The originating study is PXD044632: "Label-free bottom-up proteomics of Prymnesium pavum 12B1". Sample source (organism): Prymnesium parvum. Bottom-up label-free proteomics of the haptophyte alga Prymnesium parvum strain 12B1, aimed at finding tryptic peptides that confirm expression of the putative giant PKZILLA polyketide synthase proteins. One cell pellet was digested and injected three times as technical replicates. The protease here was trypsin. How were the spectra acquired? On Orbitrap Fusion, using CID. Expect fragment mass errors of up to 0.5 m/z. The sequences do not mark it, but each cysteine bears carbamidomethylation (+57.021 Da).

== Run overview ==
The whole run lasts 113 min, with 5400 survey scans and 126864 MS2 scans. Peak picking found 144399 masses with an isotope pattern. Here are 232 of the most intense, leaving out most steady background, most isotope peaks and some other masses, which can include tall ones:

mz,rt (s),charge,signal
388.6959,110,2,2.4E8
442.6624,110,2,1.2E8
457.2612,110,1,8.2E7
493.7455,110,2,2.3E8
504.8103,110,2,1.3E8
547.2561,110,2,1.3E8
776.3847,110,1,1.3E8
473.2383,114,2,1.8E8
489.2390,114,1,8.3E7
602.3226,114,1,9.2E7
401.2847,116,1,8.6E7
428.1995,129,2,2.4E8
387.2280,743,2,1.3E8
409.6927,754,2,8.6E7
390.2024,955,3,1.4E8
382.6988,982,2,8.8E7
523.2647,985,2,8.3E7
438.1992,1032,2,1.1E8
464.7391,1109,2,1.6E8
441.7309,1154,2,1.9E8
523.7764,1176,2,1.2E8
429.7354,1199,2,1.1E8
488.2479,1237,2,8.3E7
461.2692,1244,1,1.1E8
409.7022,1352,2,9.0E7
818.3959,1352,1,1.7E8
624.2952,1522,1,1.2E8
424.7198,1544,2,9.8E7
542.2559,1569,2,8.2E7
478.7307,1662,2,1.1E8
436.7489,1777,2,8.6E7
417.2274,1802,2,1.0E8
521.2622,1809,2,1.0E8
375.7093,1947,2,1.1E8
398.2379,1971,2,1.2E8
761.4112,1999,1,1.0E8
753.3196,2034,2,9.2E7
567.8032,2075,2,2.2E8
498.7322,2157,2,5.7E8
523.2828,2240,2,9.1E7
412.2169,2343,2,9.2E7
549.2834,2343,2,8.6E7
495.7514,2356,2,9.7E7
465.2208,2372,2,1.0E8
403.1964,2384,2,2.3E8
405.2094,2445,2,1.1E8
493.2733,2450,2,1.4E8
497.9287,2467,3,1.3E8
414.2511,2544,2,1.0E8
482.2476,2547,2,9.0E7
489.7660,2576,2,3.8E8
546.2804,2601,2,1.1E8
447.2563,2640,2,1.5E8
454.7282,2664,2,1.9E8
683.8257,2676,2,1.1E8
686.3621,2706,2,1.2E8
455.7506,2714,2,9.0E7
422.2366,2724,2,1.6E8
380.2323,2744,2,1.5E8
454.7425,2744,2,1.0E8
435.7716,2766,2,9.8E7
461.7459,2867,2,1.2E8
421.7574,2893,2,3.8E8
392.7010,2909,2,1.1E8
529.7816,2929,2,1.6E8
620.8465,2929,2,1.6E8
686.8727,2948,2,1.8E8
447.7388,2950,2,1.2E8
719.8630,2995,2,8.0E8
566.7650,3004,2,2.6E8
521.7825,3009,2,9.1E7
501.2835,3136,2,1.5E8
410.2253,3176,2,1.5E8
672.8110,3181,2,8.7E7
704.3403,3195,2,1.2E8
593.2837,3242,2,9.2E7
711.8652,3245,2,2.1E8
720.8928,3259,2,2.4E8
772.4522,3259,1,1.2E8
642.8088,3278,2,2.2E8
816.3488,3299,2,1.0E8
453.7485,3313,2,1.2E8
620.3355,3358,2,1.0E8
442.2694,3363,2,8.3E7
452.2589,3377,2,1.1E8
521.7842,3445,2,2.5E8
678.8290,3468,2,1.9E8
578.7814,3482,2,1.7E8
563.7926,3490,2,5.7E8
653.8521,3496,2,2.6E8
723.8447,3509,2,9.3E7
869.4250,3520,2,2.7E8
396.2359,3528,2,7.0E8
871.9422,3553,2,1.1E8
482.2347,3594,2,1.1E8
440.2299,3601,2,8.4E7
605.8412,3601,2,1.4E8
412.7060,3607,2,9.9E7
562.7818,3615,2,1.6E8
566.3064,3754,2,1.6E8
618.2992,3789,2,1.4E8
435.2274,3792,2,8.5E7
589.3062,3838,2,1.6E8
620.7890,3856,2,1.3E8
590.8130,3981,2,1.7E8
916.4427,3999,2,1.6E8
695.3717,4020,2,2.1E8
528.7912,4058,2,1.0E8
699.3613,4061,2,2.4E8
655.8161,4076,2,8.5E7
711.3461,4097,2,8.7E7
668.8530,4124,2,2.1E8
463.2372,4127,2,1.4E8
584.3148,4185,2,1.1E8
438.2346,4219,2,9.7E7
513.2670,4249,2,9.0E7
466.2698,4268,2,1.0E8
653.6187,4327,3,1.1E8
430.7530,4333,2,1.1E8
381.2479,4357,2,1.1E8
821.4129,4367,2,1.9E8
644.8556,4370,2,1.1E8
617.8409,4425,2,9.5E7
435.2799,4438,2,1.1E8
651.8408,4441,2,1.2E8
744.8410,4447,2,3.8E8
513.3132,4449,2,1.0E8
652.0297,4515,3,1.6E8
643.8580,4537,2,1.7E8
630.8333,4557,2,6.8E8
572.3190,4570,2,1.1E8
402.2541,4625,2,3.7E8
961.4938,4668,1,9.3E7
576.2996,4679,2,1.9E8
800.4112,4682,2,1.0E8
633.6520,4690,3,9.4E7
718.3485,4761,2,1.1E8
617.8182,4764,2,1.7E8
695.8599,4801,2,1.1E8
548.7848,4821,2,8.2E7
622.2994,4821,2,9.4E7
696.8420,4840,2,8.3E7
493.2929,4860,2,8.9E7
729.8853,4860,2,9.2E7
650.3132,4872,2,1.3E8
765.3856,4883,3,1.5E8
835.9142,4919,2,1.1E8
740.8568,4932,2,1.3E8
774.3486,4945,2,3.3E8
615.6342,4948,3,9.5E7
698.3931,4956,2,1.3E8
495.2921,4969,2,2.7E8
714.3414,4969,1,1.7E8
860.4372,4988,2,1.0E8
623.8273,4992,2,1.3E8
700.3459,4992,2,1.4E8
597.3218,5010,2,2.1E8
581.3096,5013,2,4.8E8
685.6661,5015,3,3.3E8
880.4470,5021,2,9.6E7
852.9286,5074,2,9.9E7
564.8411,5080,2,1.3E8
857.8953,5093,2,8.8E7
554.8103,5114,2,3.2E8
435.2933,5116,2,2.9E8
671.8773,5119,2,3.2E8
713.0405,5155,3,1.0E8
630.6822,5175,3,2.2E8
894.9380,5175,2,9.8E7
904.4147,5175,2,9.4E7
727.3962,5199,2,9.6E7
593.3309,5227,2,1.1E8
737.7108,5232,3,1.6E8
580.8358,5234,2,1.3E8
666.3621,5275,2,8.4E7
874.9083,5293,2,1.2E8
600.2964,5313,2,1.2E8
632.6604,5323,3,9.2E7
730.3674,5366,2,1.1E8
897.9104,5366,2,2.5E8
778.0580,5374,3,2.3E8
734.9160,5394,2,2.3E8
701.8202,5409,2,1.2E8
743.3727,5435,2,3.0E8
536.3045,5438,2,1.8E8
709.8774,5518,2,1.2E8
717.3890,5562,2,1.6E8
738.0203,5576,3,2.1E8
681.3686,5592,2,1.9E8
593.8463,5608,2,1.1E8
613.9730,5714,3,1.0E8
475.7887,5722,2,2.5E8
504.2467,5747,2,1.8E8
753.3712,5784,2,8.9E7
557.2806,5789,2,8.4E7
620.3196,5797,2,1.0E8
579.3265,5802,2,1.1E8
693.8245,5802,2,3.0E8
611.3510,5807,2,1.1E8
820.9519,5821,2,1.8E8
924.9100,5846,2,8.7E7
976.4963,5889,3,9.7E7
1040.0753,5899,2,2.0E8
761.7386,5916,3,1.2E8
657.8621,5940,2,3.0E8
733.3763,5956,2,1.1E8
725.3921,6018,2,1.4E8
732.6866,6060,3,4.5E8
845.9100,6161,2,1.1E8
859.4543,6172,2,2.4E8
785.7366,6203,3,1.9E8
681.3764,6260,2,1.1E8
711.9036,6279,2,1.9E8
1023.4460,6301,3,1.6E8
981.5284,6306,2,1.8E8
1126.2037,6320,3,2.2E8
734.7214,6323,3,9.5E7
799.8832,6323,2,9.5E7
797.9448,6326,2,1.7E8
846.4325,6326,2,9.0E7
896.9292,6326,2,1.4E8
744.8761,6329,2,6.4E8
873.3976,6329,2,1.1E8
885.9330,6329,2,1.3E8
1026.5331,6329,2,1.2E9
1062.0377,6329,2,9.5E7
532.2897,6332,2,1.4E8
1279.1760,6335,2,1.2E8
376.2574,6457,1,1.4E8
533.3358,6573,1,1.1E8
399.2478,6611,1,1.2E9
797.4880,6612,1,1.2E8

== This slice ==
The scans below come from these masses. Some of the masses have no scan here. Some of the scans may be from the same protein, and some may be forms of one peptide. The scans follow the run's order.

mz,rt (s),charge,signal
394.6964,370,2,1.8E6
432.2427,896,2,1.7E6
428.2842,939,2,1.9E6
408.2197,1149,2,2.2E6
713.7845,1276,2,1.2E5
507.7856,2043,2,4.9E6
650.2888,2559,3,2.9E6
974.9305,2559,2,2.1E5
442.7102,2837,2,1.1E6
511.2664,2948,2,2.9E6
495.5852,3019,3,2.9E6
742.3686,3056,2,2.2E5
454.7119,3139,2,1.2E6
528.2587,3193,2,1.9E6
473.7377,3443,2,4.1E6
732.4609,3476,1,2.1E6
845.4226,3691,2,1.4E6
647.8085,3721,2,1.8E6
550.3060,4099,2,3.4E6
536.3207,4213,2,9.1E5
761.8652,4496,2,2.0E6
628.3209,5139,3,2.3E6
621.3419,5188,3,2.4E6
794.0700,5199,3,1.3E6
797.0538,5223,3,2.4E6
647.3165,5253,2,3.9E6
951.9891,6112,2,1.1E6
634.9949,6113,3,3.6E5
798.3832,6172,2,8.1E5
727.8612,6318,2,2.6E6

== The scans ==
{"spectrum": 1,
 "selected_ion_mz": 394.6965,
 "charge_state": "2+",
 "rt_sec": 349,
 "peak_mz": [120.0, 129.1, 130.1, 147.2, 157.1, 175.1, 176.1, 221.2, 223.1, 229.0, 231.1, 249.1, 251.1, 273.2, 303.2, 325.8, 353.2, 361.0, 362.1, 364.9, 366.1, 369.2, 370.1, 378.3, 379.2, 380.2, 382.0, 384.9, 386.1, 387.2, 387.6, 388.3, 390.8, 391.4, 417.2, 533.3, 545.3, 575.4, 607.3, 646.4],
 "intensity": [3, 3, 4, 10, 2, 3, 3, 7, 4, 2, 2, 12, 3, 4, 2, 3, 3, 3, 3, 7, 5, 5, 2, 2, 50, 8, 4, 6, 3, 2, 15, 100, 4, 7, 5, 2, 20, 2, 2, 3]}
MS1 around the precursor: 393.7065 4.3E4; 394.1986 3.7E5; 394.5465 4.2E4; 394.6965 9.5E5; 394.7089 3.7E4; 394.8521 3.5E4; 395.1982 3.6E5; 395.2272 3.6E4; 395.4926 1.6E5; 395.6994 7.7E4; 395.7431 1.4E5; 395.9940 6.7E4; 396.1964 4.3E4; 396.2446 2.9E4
Interpreted peaks: none
Peptide: unknown

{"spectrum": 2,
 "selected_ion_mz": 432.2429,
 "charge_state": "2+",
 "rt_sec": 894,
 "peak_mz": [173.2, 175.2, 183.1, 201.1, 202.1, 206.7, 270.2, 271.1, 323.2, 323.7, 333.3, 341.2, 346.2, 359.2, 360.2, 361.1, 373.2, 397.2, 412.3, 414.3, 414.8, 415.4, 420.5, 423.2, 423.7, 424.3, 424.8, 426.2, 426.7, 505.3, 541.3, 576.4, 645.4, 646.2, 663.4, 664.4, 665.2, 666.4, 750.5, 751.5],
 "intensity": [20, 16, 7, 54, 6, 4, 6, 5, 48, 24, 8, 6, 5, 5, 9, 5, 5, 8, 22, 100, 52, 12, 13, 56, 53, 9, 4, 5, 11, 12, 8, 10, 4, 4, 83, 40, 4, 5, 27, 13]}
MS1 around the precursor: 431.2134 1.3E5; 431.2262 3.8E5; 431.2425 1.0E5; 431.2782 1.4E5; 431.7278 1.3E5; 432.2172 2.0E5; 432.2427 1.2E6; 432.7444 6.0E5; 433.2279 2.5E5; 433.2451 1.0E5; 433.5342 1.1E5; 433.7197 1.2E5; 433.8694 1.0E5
Interpreted peaks: 333.3 is y(3) +SVK | 505.3 is y(5) +AT | 576.4 is y(6) +A | 663.4 is y(7) +S | 750.5 is y(8) +S | 201.1 is b(2) +IS | 359.2 is b(4) +SA | 645.4 is y(7)-H2O | 183.1 is b(2)-H2O | 270.2 is b(3)-H2O | 341.2 is b(4)-H2O | 412.3 is b(5)-H2O | 173.2 is a(2) | 423.2 is parent-H2O^2+ | 664.4 is y(7) M+1 | 751.5 is y(8) M+1
Peptide: ISSAATSVK, very high, 99%

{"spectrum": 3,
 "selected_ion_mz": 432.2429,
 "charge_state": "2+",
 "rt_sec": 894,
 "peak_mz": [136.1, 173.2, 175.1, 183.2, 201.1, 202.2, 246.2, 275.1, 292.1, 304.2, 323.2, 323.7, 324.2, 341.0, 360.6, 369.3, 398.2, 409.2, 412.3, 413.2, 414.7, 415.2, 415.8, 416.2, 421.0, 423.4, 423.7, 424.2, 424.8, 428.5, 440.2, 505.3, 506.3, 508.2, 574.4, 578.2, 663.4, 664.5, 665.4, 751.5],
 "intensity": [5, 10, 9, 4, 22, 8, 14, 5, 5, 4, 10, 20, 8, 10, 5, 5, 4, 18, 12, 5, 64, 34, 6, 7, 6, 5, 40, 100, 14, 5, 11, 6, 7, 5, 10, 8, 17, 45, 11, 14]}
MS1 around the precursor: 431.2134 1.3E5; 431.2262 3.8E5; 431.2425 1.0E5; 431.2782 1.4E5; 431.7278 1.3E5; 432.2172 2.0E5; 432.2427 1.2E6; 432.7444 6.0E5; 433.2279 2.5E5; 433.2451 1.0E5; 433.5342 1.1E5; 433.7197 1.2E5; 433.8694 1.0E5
Same precursor as scan 2 and at about the same time. Recurring here: scan 2's b(2), y(5) and y(7).
Interpreted peaks: 246.2 is y(2) +VK | 505.3 is y(5) +ATS | 663.4 is y(7) +SA | 201.1 is b(2) +IS | 323.2 is y(7)-H2O^2+ | 183.2 is b(2)-H2O | 341.0 is b(4)-H2O | 412.3 is b(5)-H2O | 173.2 is a(2) | 423.7 is parent-H2O^2+ | 424.2 is parent-NH3^2+
Peptide: ISSAATSVK, high, 90%

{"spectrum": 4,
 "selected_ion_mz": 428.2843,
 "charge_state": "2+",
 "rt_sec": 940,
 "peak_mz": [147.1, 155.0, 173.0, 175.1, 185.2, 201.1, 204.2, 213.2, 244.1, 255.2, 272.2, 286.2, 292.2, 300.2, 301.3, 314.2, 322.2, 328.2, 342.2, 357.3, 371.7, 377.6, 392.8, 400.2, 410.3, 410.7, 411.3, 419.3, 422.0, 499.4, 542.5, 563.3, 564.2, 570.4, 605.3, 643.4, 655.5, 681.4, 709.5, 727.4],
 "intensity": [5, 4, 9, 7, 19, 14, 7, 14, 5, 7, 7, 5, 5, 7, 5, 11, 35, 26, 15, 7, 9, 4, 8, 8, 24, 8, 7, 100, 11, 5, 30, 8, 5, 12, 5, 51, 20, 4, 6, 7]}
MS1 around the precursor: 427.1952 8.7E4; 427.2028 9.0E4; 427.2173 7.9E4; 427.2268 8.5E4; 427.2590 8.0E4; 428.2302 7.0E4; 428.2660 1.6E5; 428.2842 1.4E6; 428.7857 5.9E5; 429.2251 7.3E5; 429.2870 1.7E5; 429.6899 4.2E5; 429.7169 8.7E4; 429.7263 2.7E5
Interpreted peaks: none
Peptide: unidentified

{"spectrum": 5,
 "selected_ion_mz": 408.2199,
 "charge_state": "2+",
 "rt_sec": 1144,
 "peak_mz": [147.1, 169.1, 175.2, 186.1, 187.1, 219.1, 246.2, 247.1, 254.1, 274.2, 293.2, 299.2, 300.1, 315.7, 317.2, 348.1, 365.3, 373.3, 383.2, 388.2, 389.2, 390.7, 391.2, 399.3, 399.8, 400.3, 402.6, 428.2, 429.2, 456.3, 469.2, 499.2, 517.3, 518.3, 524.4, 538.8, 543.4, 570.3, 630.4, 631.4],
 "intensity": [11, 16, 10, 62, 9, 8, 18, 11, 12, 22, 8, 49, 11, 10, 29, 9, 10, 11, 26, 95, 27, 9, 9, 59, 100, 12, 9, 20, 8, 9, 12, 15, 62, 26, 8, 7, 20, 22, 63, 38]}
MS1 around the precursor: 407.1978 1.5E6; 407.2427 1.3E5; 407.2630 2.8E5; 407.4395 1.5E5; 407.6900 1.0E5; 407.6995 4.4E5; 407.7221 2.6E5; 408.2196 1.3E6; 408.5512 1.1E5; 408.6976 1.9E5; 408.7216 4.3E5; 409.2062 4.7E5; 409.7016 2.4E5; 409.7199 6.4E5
Interpreted peaks: 175.2 is y(1) +R | 246.2 is y(2) +A | 317.2 is y(3) +A | 388.2 is y(4) +A | 517.3 is y(5) +E | 630.4 is y(6) +L | 315.7 is y(6)^2+ | 186.1 is b(2) +AN | 299.2 is b(3) +L | 428.2 is b(4) +E | 499.2 is b(5) +A | 570.3 is b(6) +A | 169.1 is b(2)-NH3 | 399.3 is parent-H2O^2+ | 389.2 is y(4) M+1 | 429.2 is b(4) M+1 | 518.3 is y(5) M+1
Peptide: ANLEAAAR, very high, 99%

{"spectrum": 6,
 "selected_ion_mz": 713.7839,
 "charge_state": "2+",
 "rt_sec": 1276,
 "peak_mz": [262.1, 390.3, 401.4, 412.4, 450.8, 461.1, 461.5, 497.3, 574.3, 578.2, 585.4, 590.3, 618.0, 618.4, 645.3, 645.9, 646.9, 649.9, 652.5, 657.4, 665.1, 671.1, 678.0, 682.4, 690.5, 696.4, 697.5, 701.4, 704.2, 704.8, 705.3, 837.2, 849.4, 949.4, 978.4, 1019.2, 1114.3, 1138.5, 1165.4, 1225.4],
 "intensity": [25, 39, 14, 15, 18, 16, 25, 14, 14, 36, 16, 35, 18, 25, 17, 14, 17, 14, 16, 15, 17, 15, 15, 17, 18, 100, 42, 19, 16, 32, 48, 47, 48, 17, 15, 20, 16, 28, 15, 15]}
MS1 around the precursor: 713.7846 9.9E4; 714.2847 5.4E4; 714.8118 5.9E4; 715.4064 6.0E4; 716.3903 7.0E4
Interpreted peaks: 262.1 is y(2) +SR | 390.3 is y(3) +Q | 461.1 is y(4) +A | 590.3 is y(5) +E | 849.4 is y(7) +MQ | 978.4 is y(8) +E | 1138.5 is y(9) +C | 1225.4 is y(10) +S | 578.2 is b(5) | 837.2 is b(7) +MQ | 1165.4 is b(10) +EAQ | 701.4 is y(6)-NH3 | 705.3 is parent-H2O^2+
Peptide: NSSCEMQEAQSR, very high, 99%

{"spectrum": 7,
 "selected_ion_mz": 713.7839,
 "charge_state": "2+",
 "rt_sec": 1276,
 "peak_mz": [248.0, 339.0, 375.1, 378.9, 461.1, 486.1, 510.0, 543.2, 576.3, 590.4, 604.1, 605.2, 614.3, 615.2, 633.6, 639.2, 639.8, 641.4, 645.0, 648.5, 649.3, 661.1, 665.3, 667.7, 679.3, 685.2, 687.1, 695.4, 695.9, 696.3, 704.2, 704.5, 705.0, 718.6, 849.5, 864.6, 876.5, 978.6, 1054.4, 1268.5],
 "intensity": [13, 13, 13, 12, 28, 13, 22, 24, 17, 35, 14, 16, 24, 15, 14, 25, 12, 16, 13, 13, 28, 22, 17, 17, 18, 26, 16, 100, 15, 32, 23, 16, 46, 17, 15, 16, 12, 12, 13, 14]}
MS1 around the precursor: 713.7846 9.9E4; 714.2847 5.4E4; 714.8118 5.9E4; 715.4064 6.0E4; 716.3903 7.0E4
The same precursor as scan 6 and at about the same time. The peaks in common include scan 6's y(4), y(5), y(7) and y(8).
Interpreted peaks: 461.1 is y(4) | 590.4 is y(5) +E | 718.6 is y(6) +Q | 849.5 is y(7) +M | 978.6 is y(8) +E | 705.0 is parent-H2O^2+
Peptide: NSSCEMQEAQSR, high, 90%

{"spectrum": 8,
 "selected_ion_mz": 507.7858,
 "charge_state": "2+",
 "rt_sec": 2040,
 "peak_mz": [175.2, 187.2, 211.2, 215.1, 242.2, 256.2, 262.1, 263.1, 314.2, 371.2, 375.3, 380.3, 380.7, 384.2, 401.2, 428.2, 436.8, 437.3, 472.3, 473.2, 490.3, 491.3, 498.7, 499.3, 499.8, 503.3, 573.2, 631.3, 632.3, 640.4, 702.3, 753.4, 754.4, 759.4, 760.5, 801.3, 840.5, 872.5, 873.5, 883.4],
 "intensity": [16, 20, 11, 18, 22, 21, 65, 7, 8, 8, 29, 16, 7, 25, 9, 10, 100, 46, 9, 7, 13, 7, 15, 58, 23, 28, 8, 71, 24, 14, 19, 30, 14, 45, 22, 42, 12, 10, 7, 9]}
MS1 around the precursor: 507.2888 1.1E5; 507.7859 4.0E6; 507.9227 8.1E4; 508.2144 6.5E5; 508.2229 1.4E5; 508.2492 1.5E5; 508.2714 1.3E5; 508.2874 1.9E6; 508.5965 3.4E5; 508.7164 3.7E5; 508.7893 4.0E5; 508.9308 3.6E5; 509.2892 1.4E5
Interpreted peaks: 175.2 is y(1) +R | 262.1 is y(2) +S | 375.3 is y(3) +L | 503.3 is y(4) +Q | 631.3 is y(5) +Q | 759.4 is y(6) +Q | 380.3 is y(6)^2+ | 872.5 is y(7) +L | 436.8 is y(7)^2+ | 472.3 is y(8)^2+ +A | 256.2 is b(3) +AAL | 384.2 is b(4) +Q | 640.4 is b(6) +QQ | 753.4 is b(7) +L | 840.5 is b(8) +S | 499.3 is parent-H2O^2+ | 632.3 is y(5) M+1 | 754.4 is b(7) M+1 | 760.5 is y(6) M+1 | 873.5 is y(7) M+1
Peptide: AALQQQLSR, very high, 99%

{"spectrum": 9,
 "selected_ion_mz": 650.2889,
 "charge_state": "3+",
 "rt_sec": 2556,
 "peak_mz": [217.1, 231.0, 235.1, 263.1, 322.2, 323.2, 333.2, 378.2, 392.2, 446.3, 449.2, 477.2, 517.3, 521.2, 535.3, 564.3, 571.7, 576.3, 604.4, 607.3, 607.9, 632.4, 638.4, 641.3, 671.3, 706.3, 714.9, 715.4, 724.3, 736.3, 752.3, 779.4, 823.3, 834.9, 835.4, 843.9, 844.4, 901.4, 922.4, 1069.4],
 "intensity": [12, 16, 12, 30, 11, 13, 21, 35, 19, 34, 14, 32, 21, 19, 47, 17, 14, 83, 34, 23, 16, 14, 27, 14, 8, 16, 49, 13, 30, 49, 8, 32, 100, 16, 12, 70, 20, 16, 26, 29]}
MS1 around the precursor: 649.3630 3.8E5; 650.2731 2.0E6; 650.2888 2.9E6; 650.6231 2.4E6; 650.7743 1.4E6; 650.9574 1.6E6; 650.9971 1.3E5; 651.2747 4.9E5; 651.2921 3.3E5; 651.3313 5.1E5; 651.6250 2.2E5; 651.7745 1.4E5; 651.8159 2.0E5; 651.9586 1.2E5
Interpreted peaks: 333.2 is y(3) +SAR | 446.3 is y(4) +L | 517.3 is y(5) +A | 604.4 is y(6) +S | 571.7 is y(11)^2+ | 607.3 is y(12)^2+ +A | 671.3 is y(13)^2+ +Q | 714.9 is y(14)^2+ +S | 477.2 is y(14)^3+ | 779.4 is y(15)^2+ +E | 843.9 is y(16)^2+ +E | 901.4 is y(17)^2+ +D | 263.1 is b(2) +FD | 392.2 is b(3) +E | 521.2 is b(4) +E | 736.3 is b(6) +SQ | 752.3 is b(14)^2+ | 834.9 is y(16)-H2O^2+ | 235.1 is a(2) | 706.3 is y(14)-NH3^2+ or y(14)-H2O^2+
Peptide: FDEESQAHEGSQSALSAR, very high, 99%

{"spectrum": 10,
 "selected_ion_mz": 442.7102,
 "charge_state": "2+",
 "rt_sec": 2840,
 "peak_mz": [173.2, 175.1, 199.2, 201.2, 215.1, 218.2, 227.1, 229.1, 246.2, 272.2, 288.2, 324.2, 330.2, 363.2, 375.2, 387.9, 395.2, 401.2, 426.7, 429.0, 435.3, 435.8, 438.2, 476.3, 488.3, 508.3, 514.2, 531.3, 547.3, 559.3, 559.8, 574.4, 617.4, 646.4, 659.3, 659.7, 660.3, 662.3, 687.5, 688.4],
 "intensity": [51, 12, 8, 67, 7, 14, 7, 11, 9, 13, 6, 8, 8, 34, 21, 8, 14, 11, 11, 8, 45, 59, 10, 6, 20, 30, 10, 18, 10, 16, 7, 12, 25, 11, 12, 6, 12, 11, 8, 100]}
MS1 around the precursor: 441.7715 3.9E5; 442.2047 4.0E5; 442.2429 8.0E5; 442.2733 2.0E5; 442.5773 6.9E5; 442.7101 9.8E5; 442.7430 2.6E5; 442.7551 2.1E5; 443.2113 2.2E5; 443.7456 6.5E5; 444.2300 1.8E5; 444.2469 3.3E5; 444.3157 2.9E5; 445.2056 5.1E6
Interpreted peaks: none
Peptide: unidentified

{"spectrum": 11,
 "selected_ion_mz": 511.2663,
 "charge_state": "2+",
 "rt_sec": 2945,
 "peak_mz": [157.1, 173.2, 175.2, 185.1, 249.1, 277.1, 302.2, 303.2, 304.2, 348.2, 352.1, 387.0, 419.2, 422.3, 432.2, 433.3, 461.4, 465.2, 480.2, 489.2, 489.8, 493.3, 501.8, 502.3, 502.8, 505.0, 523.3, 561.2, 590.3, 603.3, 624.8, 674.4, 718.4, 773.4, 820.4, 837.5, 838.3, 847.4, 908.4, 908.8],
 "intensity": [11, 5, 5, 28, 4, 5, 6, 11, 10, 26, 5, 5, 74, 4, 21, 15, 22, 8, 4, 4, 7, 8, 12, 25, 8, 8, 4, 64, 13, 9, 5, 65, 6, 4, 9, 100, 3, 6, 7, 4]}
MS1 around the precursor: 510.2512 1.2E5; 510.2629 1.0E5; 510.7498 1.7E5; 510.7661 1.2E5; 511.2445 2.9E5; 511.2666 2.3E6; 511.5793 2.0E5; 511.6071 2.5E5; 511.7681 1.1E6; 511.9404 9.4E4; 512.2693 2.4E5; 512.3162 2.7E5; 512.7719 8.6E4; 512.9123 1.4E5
Interpreted peaks: 175.2 is y(1) +R | 432.2 is y(3) +QE | 561.2 is y(4) +E | 674.4 is y(5) +L | 837.5 is y(6) +Y | 419.2 is y(6)^2+ | 908.4 is y(7) +A | 185.1 is b(2) +LA | 348.2 is b(3) +Y | 461.4 is b(4) +L | 590.3 is b(5) +E | 718.4 is b(6) +Q | 847.4 is b(7) +E | 820.4 is y(6)-NH3 | 157.1 is a(2) or y(1)-H2O | 502.3 is parent-H2O^2+
Peptide: LAYLEQER, very high, 99%

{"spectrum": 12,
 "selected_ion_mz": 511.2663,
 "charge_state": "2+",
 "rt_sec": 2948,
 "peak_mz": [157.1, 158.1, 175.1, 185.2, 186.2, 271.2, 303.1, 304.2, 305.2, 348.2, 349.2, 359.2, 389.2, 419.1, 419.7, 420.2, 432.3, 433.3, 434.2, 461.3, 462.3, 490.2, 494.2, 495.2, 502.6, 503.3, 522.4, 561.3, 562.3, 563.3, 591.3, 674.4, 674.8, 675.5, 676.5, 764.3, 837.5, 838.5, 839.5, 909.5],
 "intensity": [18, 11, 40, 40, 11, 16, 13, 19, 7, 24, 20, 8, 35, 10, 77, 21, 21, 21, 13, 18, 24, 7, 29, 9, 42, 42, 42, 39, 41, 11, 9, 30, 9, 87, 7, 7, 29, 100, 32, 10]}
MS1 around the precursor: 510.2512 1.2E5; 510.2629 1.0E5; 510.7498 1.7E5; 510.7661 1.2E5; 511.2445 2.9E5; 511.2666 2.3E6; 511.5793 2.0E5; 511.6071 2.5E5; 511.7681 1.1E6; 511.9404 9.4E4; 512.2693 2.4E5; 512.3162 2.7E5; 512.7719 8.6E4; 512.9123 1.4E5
The same precursor as scan 11 and at about the same time. The peaks in common include that scan's b(3), b(4), y(1), y(3), y(4), y(5), y(6) and y(6)^2+.
Interpreted peaks: 175.1 is y(1) +R | 304.2 is y(2) +E | 432.3 is y(3) +Q | 561.3 is y(4) +E | 674.4 is y(5) +L | 837.5 is y(6) +Y | 419.7 is y(6)^2+ | 185.2 is b(2) +LA | 348.2 is b(3) +Y | 461.3 is b(4) +L | 157.1 is a(2) or y(1)-H2O | 502.6 is parent-H2O^2+
Peptide: LAYLEQER, very high, 99%

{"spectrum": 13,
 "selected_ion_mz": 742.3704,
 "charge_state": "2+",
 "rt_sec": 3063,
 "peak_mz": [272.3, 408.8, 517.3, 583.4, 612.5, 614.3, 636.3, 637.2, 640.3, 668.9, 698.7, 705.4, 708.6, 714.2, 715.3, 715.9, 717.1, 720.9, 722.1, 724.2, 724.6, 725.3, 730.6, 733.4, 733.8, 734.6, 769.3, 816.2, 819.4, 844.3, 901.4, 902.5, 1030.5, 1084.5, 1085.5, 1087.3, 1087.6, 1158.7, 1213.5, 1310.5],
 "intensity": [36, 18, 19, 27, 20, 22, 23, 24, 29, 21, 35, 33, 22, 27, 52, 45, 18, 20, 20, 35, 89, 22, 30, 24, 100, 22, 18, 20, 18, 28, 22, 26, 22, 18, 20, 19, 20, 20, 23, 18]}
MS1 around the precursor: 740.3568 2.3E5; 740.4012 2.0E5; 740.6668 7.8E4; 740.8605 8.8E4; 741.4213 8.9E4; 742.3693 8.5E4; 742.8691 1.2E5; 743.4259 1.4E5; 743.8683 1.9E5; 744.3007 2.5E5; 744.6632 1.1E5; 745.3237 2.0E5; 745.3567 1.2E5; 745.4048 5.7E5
Interpreted peaks: 272.3 is y(2) +PR | 715.3 is y(6) | 844.3 is y(7) +E | 901.4 is y(8) +G | 1030.5 is y(9) +E | 1087.6 is y(10) +G | 1158.7 is y(11) +A | 636.3 is y(12)^2+ +I | 583.4 is b(6) | 640.3 is b(7) +G | 769.3 is b(8) +E | 1084.5 is b(11) +GEE | 733.8 is parent-H2O^2+
Peptide: LVIAGEGEGEEQPR, very high, 99%

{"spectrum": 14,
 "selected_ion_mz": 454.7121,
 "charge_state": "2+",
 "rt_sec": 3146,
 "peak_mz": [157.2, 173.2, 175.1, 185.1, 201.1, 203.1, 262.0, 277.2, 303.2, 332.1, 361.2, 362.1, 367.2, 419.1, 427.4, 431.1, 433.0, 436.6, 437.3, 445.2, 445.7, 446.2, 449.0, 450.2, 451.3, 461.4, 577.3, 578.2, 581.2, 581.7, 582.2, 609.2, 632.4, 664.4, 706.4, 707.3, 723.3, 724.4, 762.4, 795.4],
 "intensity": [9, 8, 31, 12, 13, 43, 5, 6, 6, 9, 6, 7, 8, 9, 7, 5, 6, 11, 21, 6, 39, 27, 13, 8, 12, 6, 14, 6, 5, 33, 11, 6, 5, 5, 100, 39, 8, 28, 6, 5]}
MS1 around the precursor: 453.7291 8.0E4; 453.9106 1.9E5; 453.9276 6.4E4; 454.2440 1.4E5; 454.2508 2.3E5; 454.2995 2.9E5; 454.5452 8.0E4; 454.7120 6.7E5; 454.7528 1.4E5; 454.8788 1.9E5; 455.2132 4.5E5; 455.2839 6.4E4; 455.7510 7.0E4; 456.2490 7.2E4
Interpreted peaks: 577.3 is y(5) | 706.4 is y(6) +E | 419.1 is y(7)^2+ +M | 203.1 is b(2) +AM | 332.1 is b(3) +E | 578.2 is b(5) +MD | 762.4 is b(7) +AL | 185.1 is b(2)-H2O | 445.2 is b(4)-H2O | 175.1 is a(2) | 445.7 is parent-H2O^2+ | 707.3 is y(6) M+1
Peptide: AMEMDALK, very high, 98%

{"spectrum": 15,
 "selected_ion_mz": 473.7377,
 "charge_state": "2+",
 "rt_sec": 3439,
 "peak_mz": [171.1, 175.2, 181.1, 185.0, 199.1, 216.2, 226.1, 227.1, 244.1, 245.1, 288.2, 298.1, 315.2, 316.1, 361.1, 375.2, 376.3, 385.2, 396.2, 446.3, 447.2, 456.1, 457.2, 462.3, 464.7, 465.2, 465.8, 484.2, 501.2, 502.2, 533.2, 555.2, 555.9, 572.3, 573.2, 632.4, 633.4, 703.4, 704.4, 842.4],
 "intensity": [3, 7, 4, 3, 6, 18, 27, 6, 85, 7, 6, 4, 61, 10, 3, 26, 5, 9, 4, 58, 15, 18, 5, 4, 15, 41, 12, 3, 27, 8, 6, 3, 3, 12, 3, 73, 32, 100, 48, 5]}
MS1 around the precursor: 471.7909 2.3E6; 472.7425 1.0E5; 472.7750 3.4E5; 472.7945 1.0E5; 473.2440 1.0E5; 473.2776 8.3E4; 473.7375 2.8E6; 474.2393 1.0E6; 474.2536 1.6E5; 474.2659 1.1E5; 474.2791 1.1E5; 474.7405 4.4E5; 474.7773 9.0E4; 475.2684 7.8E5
Interpreted peaks: 175.2 is y(1) +R | 288.2 is y(2) +I | 375.2 is y(3) +S | 446.3 is y(4) +A | 632.4 is y(5) +W | 703.4 is y(6) +A | 244.1 is b(2) +NE | 315.2 is b(3) +A | 501.2 is b(4) +W | 572.3 is b(5) +A | 226.1 is b(2)-H2O | 298.1 is b(3)-NH3 | 484.2 is b(4)-NH3 | 555.2 is b(5)-NH3 | 216.2 is a(2) | 465.2 is parent-H2O^2+ | 376.3 is y(3) M+1 | 447.2 is y(4) M+1 | 502.2 is b(4) M+1 | 573.2 is b(5) M+1 | 633.4 is y(5) M+1 | 704.4 is y(6) M+1
Peptide: NEAWASIR, very high, 99%

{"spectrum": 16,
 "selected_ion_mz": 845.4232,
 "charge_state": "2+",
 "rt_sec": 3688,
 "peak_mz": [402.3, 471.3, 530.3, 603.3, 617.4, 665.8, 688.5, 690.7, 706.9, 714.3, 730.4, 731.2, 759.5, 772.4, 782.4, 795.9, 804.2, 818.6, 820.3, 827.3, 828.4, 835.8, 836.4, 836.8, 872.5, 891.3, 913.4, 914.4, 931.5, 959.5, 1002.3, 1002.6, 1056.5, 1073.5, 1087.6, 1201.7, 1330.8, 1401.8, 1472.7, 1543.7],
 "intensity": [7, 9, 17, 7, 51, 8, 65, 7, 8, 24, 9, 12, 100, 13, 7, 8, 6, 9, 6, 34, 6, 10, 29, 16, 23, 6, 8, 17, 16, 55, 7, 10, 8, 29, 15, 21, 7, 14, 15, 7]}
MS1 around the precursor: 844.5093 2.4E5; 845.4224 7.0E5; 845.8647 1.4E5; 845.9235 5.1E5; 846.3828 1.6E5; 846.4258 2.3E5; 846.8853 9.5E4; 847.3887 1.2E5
Interpreted peaks: 402.3 is y(4) | 530.3 is y(5) +Q | 617.4 is y(6) +S | 688.5 is y(7) +A | 759.5 is y(8) +A | 872.5 is y(9) +L | 959.5 is y(10) +S | 1087.6 is y(11) +Q | 1201.7 is y(12) +N | 1330.8 is y(13) +E | 665.8 is y(13)^2+ | 730.4 is y(14)^2+ +E | 795.9 is y(15)^2+ +M | 603.3 is b(5) | 818.6 is b(7) +QS | 931.5 is b(8) +L | 1002.6 is b(9) +A | 1073.5 is b(10) +A | 1401.8 is b(13) +SQL | 1472.7 is b(14) +A | 1543.7 is b(15) +A | 714.3 is b(6)-NH3 | 913.4 is b(8)-H2O | 914.4 is b(8)-NH3 | 1056.5 is b(10)-NH3 | 471.3 is b(4)-H2O or y(10)-H2O^2+ | 836.4 is parent-H2O^2+
Peptide: VMEENQSLAASQLAAK, very high, 99%

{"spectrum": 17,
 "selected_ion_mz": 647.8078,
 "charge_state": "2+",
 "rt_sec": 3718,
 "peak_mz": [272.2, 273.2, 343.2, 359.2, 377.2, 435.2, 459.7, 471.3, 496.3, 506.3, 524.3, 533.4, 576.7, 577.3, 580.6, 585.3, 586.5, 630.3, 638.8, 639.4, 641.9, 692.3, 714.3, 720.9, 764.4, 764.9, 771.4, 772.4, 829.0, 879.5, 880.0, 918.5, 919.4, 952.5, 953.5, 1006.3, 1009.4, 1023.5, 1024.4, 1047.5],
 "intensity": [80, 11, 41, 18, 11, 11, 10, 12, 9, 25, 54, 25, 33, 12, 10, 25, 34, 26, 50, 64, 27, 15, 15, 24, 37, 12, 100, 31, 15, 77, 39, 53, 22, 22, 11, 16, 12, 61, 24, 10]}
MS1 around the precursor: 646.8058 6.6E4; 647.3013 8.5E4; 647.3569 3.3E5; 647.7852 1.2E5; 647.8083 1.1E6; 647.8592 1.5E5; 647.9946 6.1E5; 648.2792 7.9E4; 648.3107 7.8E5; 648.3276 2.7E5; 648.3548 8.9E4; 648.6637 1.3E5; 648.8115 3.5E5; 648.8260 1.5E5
Interpreted peaks: 272.2 is y(2) +PR | 343.2 is y(3) +A | 471.3 is y(4) +Q | 585.3 is y(5) +N | 714.3 is y(6) +E | 771.4 is y(7) +G | 918.5 is y(8) +F | 459.7 is y(8)^2+ | 533.4 is y(9)^2+ +F | 576.7 is y(10)^2+ +S | 377.2 is b(4) | 524.3 is b(5) +F | 952.5 is b(9) | 1023.5 is b(10) +A | 1047.5 is y(9)-H2O | 359.2 is b(4)-H2O | 506.3 is b(5)-H2O | 692.3 is b(7)-H2O | 496.3 is a(5) | 638.8 is parent-H2O^2+ | 772.4 is y(7) M+1 | 919.4 is y(8) M+1 | 953.5 is b(9) M+1 | 1024.4 is b(10) M+1
Peptide: AASFFGENQAPR, very high, 99%

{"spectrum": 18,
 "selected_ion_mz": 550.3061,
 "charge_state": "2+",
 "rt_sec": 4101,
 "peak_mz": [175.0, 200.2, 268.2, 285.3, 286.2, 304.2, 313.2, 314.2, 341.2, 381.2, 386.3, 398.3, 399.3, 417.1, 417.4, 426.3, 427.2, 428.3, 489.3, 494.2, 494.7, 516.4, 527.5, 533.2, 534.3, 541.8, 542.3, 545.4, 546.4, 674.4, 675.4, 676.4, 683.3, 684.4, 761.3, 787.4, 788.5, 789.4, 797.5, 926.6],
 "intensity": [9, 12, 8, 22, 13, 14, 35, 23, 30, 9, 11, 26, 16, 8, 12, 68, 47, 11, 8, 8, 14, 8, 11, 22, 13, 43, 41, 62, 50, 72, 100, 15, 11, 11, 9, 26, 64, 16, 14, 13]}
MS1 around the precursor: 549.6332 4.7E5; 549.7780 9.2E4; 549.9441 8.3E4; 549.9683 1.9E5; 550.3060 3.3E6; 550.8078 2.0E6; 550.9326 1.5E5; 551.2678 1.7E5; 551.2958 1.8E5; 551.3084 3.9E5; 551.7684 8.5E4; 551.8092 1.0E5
Interpreted peaks: 175.0 is y(1) +R | 304.2 is y(2) +E | 545.4 is y(5) +GAL | 674.4 is y(6) +E | 787.4 is y(7) +I | 200.2 is b(3) +AGA | 313.2 is b(4) +L | 426.3 is b(5) +I | 683.3 is b(8) +EGA | 285.3 is a(4) | 398.3 is a(5) | 541.8 is parent-H2O^2+ | 542.3 is parent-NH3^2+
Peptide: AGALIEGALER, very high, 99%

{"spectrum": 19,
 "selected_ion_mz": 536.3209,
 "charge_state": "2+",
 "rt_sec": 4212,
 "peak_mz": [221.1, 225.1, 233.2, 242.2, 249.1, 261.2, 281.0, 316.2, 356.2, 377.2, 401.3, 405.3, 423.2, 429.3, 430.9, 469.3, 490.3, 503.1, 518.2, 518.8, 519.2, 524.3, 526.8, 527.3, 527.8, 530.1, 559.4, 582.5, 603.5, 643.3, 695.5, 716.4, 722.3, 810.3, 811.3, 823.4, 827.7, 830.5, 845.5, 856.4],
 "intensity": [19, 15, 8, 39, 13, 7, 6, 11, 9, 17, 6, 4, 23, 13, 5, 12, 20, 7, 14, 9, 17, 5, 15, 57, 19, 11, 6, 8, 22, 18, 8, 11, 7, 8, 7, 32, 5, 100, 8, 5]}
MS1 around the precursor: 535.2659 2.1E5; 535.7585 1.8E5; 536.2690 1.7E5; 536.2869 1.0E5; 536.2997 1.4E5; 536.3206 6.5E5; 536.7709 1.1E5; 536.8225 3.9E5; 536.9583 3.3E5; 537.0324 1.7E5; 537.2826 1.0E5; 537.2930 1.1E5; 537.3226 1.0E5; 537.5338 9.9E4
Interpreted peaks: 377.2 is y(3) +TEK | 490.3 is y(4) +L | 603.5 is y(5) +L | 716.4 is y(6) +L | 830.5 is y(7) +N | 242.2 is b(2) +LQ | 356.2 is b(3) +N | 469.3 is b(4) +L | 582.5 is b(5) +L | 695.5 is b(6) +L | 225.1 is b(2)-NH3 | 527.3 is parent-H2O^2+
Peptide: LQNLLLTEK, very high, 99%

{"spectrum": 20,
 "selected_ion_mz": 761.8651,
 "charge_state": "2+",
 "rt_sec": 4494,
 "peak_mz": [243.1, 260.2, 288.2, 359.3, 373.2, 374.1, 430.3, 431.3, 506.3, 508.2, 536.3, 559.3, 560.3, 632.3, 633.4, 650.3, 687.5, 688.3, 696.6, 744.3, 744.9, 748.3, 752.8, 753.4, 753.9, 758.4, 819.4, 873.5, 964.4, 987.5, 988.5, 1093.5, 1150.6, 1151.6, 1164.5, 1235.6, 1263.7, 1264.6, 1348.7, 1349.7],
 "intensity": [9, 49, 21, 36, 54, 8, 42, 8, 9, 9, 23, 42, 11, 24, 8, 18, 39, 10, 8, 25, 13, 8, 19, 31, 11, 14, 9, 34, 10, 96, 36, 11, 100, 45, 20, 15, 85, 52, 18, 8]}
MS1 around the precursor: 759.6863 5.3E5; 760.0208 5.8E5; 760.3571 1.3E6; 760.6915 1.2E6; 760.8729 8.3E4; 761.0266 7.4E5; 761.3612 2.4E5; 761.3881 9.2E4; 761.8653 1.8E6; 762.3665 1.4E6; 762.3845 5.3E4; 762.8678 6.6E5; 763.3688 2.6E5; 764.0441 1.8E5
Interpreted peaks: 288.2 is y(2) +LR | 359.3 is y(3) +A | 430.3 is y(4) +A | 559.3 is y(5) +E | 687.5 is y(6) +Q | 758.4 is y(7) +A | 873.5 is y(8) +D | 987.5 is y(9) +N | 1150.6 is y(10) +Y | 1263.7 is y(11) +L | 696.6 is y(12)^2+ +Q | 260.2 is b(2) +MQ | 373.2 is b(3) +L | 536.3 is b(4) +Y | 650.3 is b(5) +N | 964.4 is b(8) +DAQ | 1093.5 is b(9) +E | 1164.5 is b(10) +A | 1235.6 is b(11) +A | 1348.7 is b(12) +L | 243.1 is b(2)-NH3 | 632.3 is b(5)-H2O | 748.3 is b(6)-NH3 | 819.4 is b(7)-NH3 | 508.2 is a(4) | 752.8 is parent-H2O^2+ | 374.1 is b(3) M+1 | 431.3 is y(4) M+1 | 560.3 is y(5) M+1 | 688.3 is y(6) M+1 | 988.5 is y(9) M+1 | 1151.6 is y(10) M+1 | 1264.6 is y(11) M+1 | 1349.7 is b(12) M+1
Peptide: MQLYNDAQEAALR, very high, 99%

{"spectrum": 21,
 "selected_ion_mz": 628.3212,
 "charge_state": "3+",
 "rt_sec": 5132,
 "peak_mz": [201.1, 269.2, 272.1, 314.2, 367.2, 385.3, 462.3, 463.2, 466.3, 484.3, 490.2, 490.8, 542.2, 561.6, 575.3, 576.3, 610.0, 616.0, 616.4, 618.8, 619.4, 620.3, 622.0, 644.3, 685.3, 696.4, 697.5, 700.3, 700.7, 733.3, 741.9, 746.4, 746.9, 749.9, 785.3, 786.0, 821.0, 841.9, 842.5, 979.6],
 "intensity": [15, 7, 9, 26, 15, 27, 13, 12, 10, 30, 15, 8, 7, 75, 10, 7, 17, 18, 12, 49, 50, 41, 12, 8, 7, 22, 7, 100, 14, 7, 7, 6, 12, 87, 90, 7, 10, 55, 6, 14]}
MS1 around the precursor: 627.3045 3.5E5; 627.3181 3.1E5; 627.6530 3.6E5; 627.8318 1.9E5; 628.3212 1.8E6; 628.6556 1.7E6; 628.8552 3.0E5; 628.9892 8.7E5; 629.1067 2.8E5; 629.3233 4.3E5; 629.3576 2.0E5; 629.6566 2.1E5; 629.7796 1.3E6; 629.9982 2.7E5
Interpreted peaks: 700.3 is y(11)^2+ | 749.9 is y(12)^2+ +V | 785.3 is y(13)^2+ +A | 841.9 is y(14)^2+ +L | 561.6 is y(14)^3+ | 201.1 is b(2) +SL | 314.2 is b(3) +L | 385.3 is b(4) +A | 484.3 is b(5) +V | 644.3 is b(6) +C | 542.2 is b(10)^2+ | 367.2 is b(4)-H2O | 466.3 is b(5)-H2O | 616.4 is a(6)
Peptide: SLLAVCPNNNEVHIFR, high, 90%

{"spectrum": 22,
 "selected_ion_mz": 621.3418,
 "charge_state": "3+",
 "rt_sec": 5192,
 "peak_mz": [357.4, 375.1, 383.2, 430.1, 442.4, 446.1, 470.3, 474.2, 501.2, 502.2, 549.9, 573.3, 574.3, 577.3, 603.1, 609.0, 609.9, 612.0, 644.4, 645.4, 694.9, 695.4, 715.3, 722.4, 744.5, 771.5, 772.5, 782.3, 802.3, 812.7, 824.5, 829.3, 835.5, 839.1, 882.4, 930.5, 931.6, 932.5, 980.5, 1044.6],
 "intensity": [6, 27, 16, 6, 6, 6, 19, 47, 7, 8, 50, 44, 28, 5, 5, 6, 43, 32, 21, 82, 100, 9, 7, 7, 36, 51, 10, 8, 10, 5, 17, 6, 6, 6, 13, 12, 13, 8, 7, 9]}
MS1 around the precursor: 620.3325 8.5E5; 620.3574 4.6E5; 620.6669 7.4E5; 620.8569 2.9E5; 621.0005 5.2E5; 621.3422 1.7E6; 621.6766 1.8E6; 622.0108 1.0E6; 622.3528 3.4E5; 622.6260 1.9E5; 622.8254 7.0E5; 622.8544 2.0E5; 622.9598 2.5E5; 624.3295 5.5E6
Interpreted peaks: 383.2 is y(11)^3+ | 609.9 is y(12)^2+ +A | 645.4 is y(13)^2+ +A | 694.9 is y(14)^2+ +V | 744.5 is y(15)^2+ +V | 824.5 is y(16)^2+ +C | 375.1 is b(3) +DVC | 474.2 is b(4) +V | 573.3 is b(5) +V | 644.4 is b(6) +A | 715.3 is b(7) +A | 612.0 is b(12)^2+ | 722.4 is y(7)-NH3 | 835.5 is y(8)-NH3 | 931.6 is y(9)-H2O | 932.5 is y(9)-H2O M+1
Peptide: DVCVVAAPTPLVLTAAHK, high, 90%

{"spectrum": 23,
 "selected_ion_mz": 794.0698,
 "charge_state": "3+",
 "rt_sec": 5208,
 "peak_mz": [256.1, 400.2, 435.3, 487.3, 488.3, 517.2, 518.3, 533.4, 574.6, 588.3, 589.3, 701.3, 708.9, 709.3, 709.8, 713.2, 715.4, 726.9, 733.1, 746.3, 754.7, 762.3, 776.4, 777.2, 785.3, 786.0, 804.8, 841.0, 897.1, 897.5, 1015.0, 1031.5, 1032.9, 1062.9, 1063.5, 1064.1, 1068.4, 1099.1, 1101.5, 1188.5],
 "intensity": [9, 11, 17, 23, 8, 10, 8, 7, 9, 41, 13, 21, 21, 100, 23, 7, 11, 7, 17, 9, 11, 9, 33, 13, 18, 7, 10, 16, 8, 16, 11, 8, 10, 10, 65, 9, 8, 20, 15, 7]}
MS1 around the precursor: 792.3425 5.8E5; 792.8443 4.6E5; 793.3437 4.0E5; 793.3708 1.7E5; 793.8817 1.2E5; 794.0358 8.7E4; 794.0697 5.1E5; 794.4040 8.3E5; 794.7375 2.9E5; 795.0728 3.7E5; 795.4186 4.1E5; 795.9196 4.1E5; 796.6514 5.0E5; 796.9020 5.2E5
Interpreted peaks: 517.2 is y(5) | 588.3 is y(6) +A | 701.3 is y(7) +L | 1031.5 is y(10) +CGL | 1015.0 is y(19)^2+ | 1062.9 is y(20)^2+ +P | 709.3 is y(20)^3+ | 256.1 is b(3) +LAA | 897.1 is b(17)^2+ | 1032.9 is b(20)^2+ +AEA | 1068.4 is b(21)^2+ +A | 746.3 is b(14)-H2O^2+ | 589.3 is y(6) M+1
Peptide: LAAPPAEVHTAYQCGLLAEAAAR, high, 90%

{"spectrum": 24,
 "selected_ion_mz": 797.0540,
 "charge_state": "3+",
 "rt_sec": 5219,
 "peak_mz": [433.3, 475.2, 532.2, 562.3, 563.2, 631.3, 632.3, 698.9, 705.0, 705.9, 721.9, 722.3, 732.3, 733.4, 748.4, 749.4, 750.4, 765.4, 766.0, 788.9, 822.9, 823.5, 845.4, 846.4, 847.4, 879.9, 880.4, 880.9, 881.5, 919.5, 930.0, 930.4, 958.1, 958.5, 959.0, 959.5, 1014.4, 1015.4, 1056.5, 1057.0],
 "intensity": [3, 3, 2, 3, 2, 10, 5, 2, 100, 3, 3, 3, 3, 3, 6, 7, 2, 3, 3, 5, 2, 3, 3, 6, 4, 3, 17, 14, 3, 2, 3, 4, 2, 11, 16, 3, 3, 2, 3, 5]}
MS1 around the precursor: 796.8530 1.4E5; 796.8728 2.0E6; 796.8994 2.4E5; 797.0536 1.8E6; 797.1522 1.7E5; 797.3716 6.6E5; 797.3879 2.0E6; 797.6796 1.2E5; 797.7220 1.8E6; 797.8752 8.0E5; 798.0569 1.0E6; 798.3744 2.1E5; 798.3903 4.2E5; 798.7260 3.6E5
Interpreted peaks: 880.4 is y(16)^2+ | 958.1 is y(18)^2+ +GV | 475.2 is b(4) | 532.2 is b(5) +G | 631.3 is b(6) +V | 930.4 is b(9)-H2O
Peptide: YDPVGVDDSPAFRPQAAPMSLR, high, 90%

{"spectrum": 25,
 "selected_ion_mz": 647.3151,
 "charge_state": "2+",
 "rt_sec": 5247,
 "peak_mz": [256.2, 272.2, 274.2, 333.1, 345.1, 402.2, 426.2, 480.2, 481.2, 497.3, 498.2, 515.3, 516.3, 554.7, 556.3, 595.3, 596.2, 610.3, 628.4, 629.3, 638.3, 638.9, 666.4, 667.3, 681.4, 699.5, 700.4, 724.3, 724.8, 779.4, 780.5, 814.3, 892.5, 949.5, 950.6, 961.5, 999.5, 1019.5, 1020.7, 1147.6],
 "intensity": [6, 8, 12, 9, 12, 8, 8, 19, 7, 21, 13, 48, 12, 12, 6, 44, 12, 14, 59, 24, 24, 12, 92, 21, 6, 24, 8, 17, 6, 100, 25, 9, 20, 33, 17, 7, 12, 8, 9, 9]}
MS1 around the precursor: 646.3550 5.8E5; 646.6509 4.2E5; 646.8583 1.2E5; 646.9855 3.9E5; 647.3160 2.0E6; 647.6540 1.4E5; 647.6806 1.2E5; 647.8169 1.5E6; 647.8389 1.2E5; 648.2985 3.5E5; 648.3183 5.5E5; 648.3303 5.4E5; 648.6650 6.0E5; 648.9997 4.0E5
Interpreted peaks: 333.1 is y(3) +GEK | 480.2 is y(4) +F | 595.3 is y(5) +D | 666.4 is y(6) +A | 779.4 is y(7) +L | 892.5 is y(8) +L | 949.5 is y(9) +G | 1020.7 is y(10) +A | 274.2 is b(3) +ASD | 345.1 is b(4) +A | 402.2 is b(5) +G | 515.3 is b(6) +L | 628.4 is b(7) +L | 699.5 is b(8) +A | 814.3 is b(9) +D | 961.5 is b(10) +F | 1147.6 is b(12) +GE | 256.2 is b(3)-H2O | 497.3 is b(6)-H2O | 610.3 is b(7)-H2O | 681.4 is b(8)-H2O | 638.3 is parent-H2O^2+ | 481.2 is y(4) M+1 | 516.3 is b(6) M+1 | 596.2 is y(5) M+1 | 629.3 is b(7) M+1 | 667.3 is y(6) M+1 | 700.4 is b(8) M+1 | 780.5 is y(7) M+1 | 950.6 is y(9) M+1
Peptide: ASDAGLLADFGEK, very high, 99%

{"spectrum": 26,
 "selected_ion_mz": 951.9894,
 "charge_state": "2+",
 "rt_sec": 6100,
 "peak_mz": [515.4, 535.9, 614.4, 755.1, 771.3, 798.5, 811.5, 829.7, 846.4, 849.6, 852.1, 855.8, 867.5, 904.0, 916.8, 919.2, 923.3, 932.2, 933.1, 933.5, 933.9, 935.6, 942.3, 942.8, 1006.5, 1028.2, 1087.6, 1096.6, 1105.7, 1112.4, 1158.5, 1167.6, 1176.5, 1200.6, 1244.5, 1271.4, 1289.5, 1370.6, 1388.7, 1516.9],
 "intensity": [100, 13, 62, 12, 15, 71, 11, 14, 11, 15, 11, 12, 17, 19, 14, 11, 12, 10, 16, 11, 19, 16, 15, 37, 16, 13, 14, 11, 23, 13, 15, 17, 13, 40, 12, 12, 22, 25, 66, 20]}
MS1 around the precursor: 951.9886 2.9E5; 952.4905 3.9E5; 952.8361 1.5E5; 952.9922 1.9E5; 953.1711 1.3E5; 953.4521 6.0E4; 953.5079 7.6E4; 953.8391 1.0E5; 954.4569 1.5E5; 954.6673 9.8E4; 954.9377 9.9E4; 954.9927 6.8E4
Interpreted peaks: 515.4 is y(5) | 614.4 is y(6) +V | 798.5 is y(8) +AL | 1096.6 is y(11) +QAV | 1167.6 is y(12) +A | 1516.9 is y(15) +SFD | 852.1 is y(17)^2+ +GE | 1006.5 is b(10) | 1105.7 is b(11) +V | 1176.5 is b(12) +A | 1289.5 is b(13) +L | 1388.7 is b(14) +V | 1087.6 is b(11)-H2O | 1158.5 is b(12)-H2O | 942.8 is parent-H2O^2+
Peptide: EAGESFDAQAVALVPTGLK, very high, 99%

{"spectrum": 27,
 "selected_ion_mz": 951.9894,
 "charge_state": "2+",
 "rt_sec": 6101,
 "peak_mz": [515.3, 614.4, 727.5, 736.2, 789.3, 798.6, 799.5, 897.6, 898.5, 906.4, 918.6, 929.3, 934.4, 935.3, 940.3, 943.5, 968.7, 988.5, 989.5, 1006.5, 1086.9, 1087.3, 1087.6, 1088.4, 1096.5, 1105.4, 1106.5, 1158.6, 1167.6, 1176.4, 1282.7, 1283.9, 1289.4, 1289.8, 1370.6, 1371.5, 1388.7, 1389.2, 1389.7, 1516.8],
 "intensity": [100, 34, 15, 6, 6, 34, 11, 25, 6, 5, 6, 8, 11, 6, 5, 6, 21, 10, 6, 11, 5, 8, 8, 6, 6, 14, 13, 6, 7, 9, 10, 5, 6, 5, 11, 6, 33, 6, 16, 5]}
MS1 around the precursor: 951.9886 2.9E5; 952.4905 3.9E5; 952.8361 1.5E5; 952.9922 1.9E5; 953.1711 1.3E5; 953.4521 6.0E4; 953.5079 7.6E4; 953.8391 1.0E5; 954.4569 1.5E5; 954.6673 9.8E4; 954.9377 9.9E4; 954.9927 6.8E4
The same precursor as scan 26 and at about the same time. Recurring here: that scan's b(13), b(14), y(5), y(6), y(8), y(11), y(12) and y(15).
Interpreted peaks: 515.3 is y(5) | 614.4 is y(6) +V | 727.5 is y(7) +L | 798.6 is y(8) +A | 897.6 is y(9) +V | 968.7 is y(10) +A | 1096.5 is y(11) +Q | 1167.6 is y(12) +A | 1282.7 is y(13) +D | 1516.8 is y(15) +SF | 736.2 is b(7) | 1006.5 is b(10) +AQA | 1105.4 is b(11) +V | 1176.4 is b(12) +A | 1289.4 is b(13) +L | 1388.7 is b(14) +V | 789.3 is b(8)-H2O | 988.5 is b(10)-H2O | 1087.6 is b(11)-H2O | 1158.6 is b(12)-H2O | 1370.6 is b(14)-H2O | 799.5 is y(8) M+1 | 898.5 is y(9) M+1
Peptide: EAGESFDAQAVALVPTGLK, very high, 99%

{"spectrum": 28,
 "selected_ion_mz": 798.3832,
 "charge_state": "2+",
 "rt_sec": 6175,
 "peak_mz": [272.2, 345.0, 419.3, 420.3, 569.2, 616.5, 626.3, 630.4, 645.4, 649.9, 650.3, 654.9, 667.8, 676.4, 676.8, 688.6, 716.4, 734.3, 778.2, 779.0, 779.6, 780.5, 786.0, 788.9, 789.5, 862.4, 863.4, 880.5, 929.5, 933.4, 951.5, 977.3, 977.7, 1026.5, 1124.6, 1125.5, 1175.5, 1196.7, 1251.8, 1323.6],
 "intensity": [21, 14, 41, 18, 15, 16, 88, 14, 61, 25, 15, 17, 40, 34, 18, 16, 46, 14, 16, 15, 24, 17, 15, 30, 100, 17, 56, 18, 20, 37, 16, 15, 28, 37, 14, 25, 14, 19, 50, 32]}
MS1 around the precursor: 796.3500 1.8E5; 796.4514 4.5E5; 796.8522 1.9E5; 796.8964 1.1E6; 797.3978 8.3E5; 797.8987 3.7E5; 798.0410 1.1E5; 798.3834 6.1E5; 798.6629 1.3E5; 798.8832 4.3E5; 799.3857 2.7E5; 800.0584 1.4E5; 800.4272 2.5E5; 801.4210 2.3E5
Interpreted peaks: 419.3 is y(3) +MLR | 645.4 is y(5) +PE | 716.4 is y(6) +A | 863.4 is y(7) +F | 1026.5 is y(8) +Y | 1251.8 is y(10) +PQ | 626.3 is y(10)^2+ | 676.8 is y(11)^2+ +T | 345.0 is b(3) +WGT | 880.5 is b(7) | 951.5 is b(8) +A | 862.4 is b(7)-H2O | 933.4 is b(8)-H2O | 789.5 is parent-H2O^2+
Peptide: WGTPQYFAPEMLR, very high, 99%

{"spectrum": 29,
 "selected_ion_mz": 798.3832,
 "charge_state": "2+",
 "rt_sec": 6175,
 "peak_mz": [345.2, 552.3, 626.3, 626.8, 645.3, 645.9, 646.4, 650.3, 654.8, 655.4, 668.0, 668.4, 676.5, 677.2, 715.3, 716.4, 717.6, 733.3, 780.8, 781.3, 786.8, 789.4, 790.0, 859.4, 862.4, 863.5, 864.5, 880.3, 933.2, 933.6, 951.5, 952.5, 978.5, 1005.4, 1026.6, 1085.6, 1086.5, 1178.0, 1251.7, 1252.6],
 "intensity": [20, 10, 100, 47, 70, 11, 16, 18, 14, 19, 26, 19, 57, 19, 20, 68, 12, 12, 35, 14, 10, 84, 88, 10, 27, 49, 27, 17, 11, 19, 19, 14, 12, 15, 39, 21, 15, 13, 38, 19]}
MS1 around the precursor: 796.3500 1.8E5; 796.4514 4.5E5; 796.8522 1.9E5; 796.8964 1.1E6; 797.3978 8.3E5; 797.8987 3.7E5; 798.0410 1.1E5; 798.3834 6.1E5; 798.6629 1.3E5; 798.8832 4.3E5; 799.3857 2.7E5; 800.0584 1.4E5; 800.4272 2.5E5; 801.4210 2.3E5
The same precursor as scan 28 and at about the same time. Shared peaks include that scan's b(7), b(8), y(5), y(6), y(7), y(8), y(10) and y(10)^2+.
Interpreted peaks: 645.3 is y(5) | 716.4 is y(6) +A | 863.5 is y(7) +F | 1026.6 is y(8) +Y | 1251.7 is y(10) +PQ | 626.3 is y(10)^2+ | 345.2 is b(3) +WGT | 733.3 is b(6) +PQY | 880.3 is b(7) +F | 951.5 is b(8) +A | 668.0 is y(11)-H2O^2+ | 552.3 is b(5)-H2O | 715.3 is b(6)-H2O | 862.4 is b(7)-H2O | 789.4 is parent-H2O^2+ | 717.6 is y(6) M+1 | 864.5 is y(7) M+1 | 952.5 is b(8) M+1 | 1252.6 is y(10) M+1
Peptide: WGTPQYFAPEMLR, very high, 99%

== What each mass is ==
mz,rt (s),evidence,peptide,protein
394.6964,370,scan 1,no label,-
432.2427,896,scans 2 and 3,ISSAATSVK,Arp2/3 complex 41 kDa subunit (A0AB34IME9)
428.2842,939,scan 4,no label,-
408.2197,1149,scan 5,ANLEAAAR,RIB43A-like with coiled-coils protein 2 (A0AB34JCN4)
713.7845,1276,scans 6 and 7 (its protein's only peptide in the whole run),NSSCEMQEAQSR,6-phosphofructo-2-kinase domain-containing protein (A0AB34JX43) (rests on one peptide)
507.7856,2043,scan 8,AALQQQLSR,Sey1/RHD3-like three-helix bundle domain-containing protein (A0AB34JUQ3)
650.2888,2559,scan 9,FDEESQAHEGSQSALSAR,Sey1/RHD3-like three-helix bundle domain-containing protein (A0AB34JUQ3)
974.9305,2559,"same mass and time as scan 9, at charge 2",FDEESQAHEGSQSALSAR,Sey1/RHD3-like three-helix bundle domain-containing protein (A0AB34JUQ3)
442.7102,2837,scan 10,no label,-
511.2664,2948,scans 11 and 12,LAYLEQER,RIB43A-like with coiled-coils protein 2 (A0AB34JCN4)
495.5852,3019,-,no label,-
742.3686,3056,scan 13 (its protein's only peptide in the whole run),LVIAGEGEGEEQPR,tRNA threonylcarbamoyladenosine biosynthesis protein TsaE (A0AB34JZX7) (rests on one peptide)
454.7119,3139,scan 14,AMEMDALK,RIB43A-like with coiled-coils protein 2 (A0AB34JCN4)
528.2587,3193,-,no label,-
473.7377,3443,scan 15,NEAWASIR,PS II complex 12 kDa extrinsic protein (A0AB34K923)
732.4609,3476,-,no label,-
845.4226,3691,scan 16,VMEENQSLAASQLAAK,RIB43A-like with coiled-coils protein 2 (A0AB34JCN4)
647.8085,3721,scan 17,AASFFGENQAPR,Calmodulin (A0AB34JEC8)
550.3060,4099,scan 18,AGALIEGALER,Sey1/RHD3-like three-helix bundle domain-containing protein (A0AB34JUQ3)
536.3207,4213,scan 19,LQNLLLTEK,Calmodulin (A0AB34JEC8)
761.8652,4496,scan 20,MQLYNDAQEAALR,RIB43A-like with coiled-coils protein 2 (A0AB34JCN4)
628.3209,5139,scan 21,SLLAVCPNNNEVHIFR,Arp2/3 complex 41 kDa subunit (A0AB34IME9)
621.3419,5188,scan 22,DVCVVAAPTPLVLTAAHK,Sey1/RHD3-like three-helix bundle domain-containing protein (A0AB34JUQ3)
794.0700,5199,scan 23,LAAPPAEVHTAYQCGLLAEAAAR,Sey1/RHD3-like three-helix bundle domain-containing protein (A0AB34JUQ3)
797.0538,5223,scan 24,YDPVGVDDSPAFRPQAAPMSLR,Sey1/RHD3-like three-helix bundle domain-containing protein (A0AB34JUQ3)
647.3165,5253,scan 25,ASDAGLLADFGEK,Sey1/RHD3-like three-helix bundle domain-containing protein (A0AB34JUQ3)
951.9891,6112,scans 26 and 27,EAGESFDAQAVALVPTGLK,Sey1/RHD3-like three-helix bundle domain-containing protein (A0AB34JUQ3)
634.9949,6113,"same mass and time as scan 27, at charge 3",EAGESFDAQAVALVPTGLK,Sey1/RHD3-like three-helix bundle domain-containing protein (A0AB34JUQ3)
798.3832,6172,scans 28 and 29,WGTPQYFAPEMLR,Calmodulin (A0AB34JEC8)
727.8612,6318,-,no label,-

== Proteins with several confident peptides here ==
- Scans 2, 3 and 21: 2 peptides of Arp2/3 complex 41 kDa subunit (AB1Y20_012064, A0AB34IME9). These scans cover residues 55-70 and 134-142 of its 409 residues.
- Scans 5, 11, 12, 14, 16 and 20: 5 peptides of RIB43A-like with coiled-coils protein 2 (AB1Y20_023258, A0AB34JCN4). These scans cover residues 90-97, 199-214, 330-342 and 349-364 of its 389 residues.
- Scans 8, 9, 18, 22, 23, 24, 25, 26 and 27: 8 peptides of Sey1/RHD3-like three-helix bundle domain-containing protein (AB1Y20_020483, A0AB34JUQ3). These scans cover residues 64-81, 245-267, 279-329, 373-391 and 450-471 of its 496 residues.
- Scans 17, 19, 28 and 29: 3 peptides of Calmodulin (AB1Y20_021882, A0AB34JEC8). These scans cover residues 47-58, 239-247 and 287-299 of its 652 residues.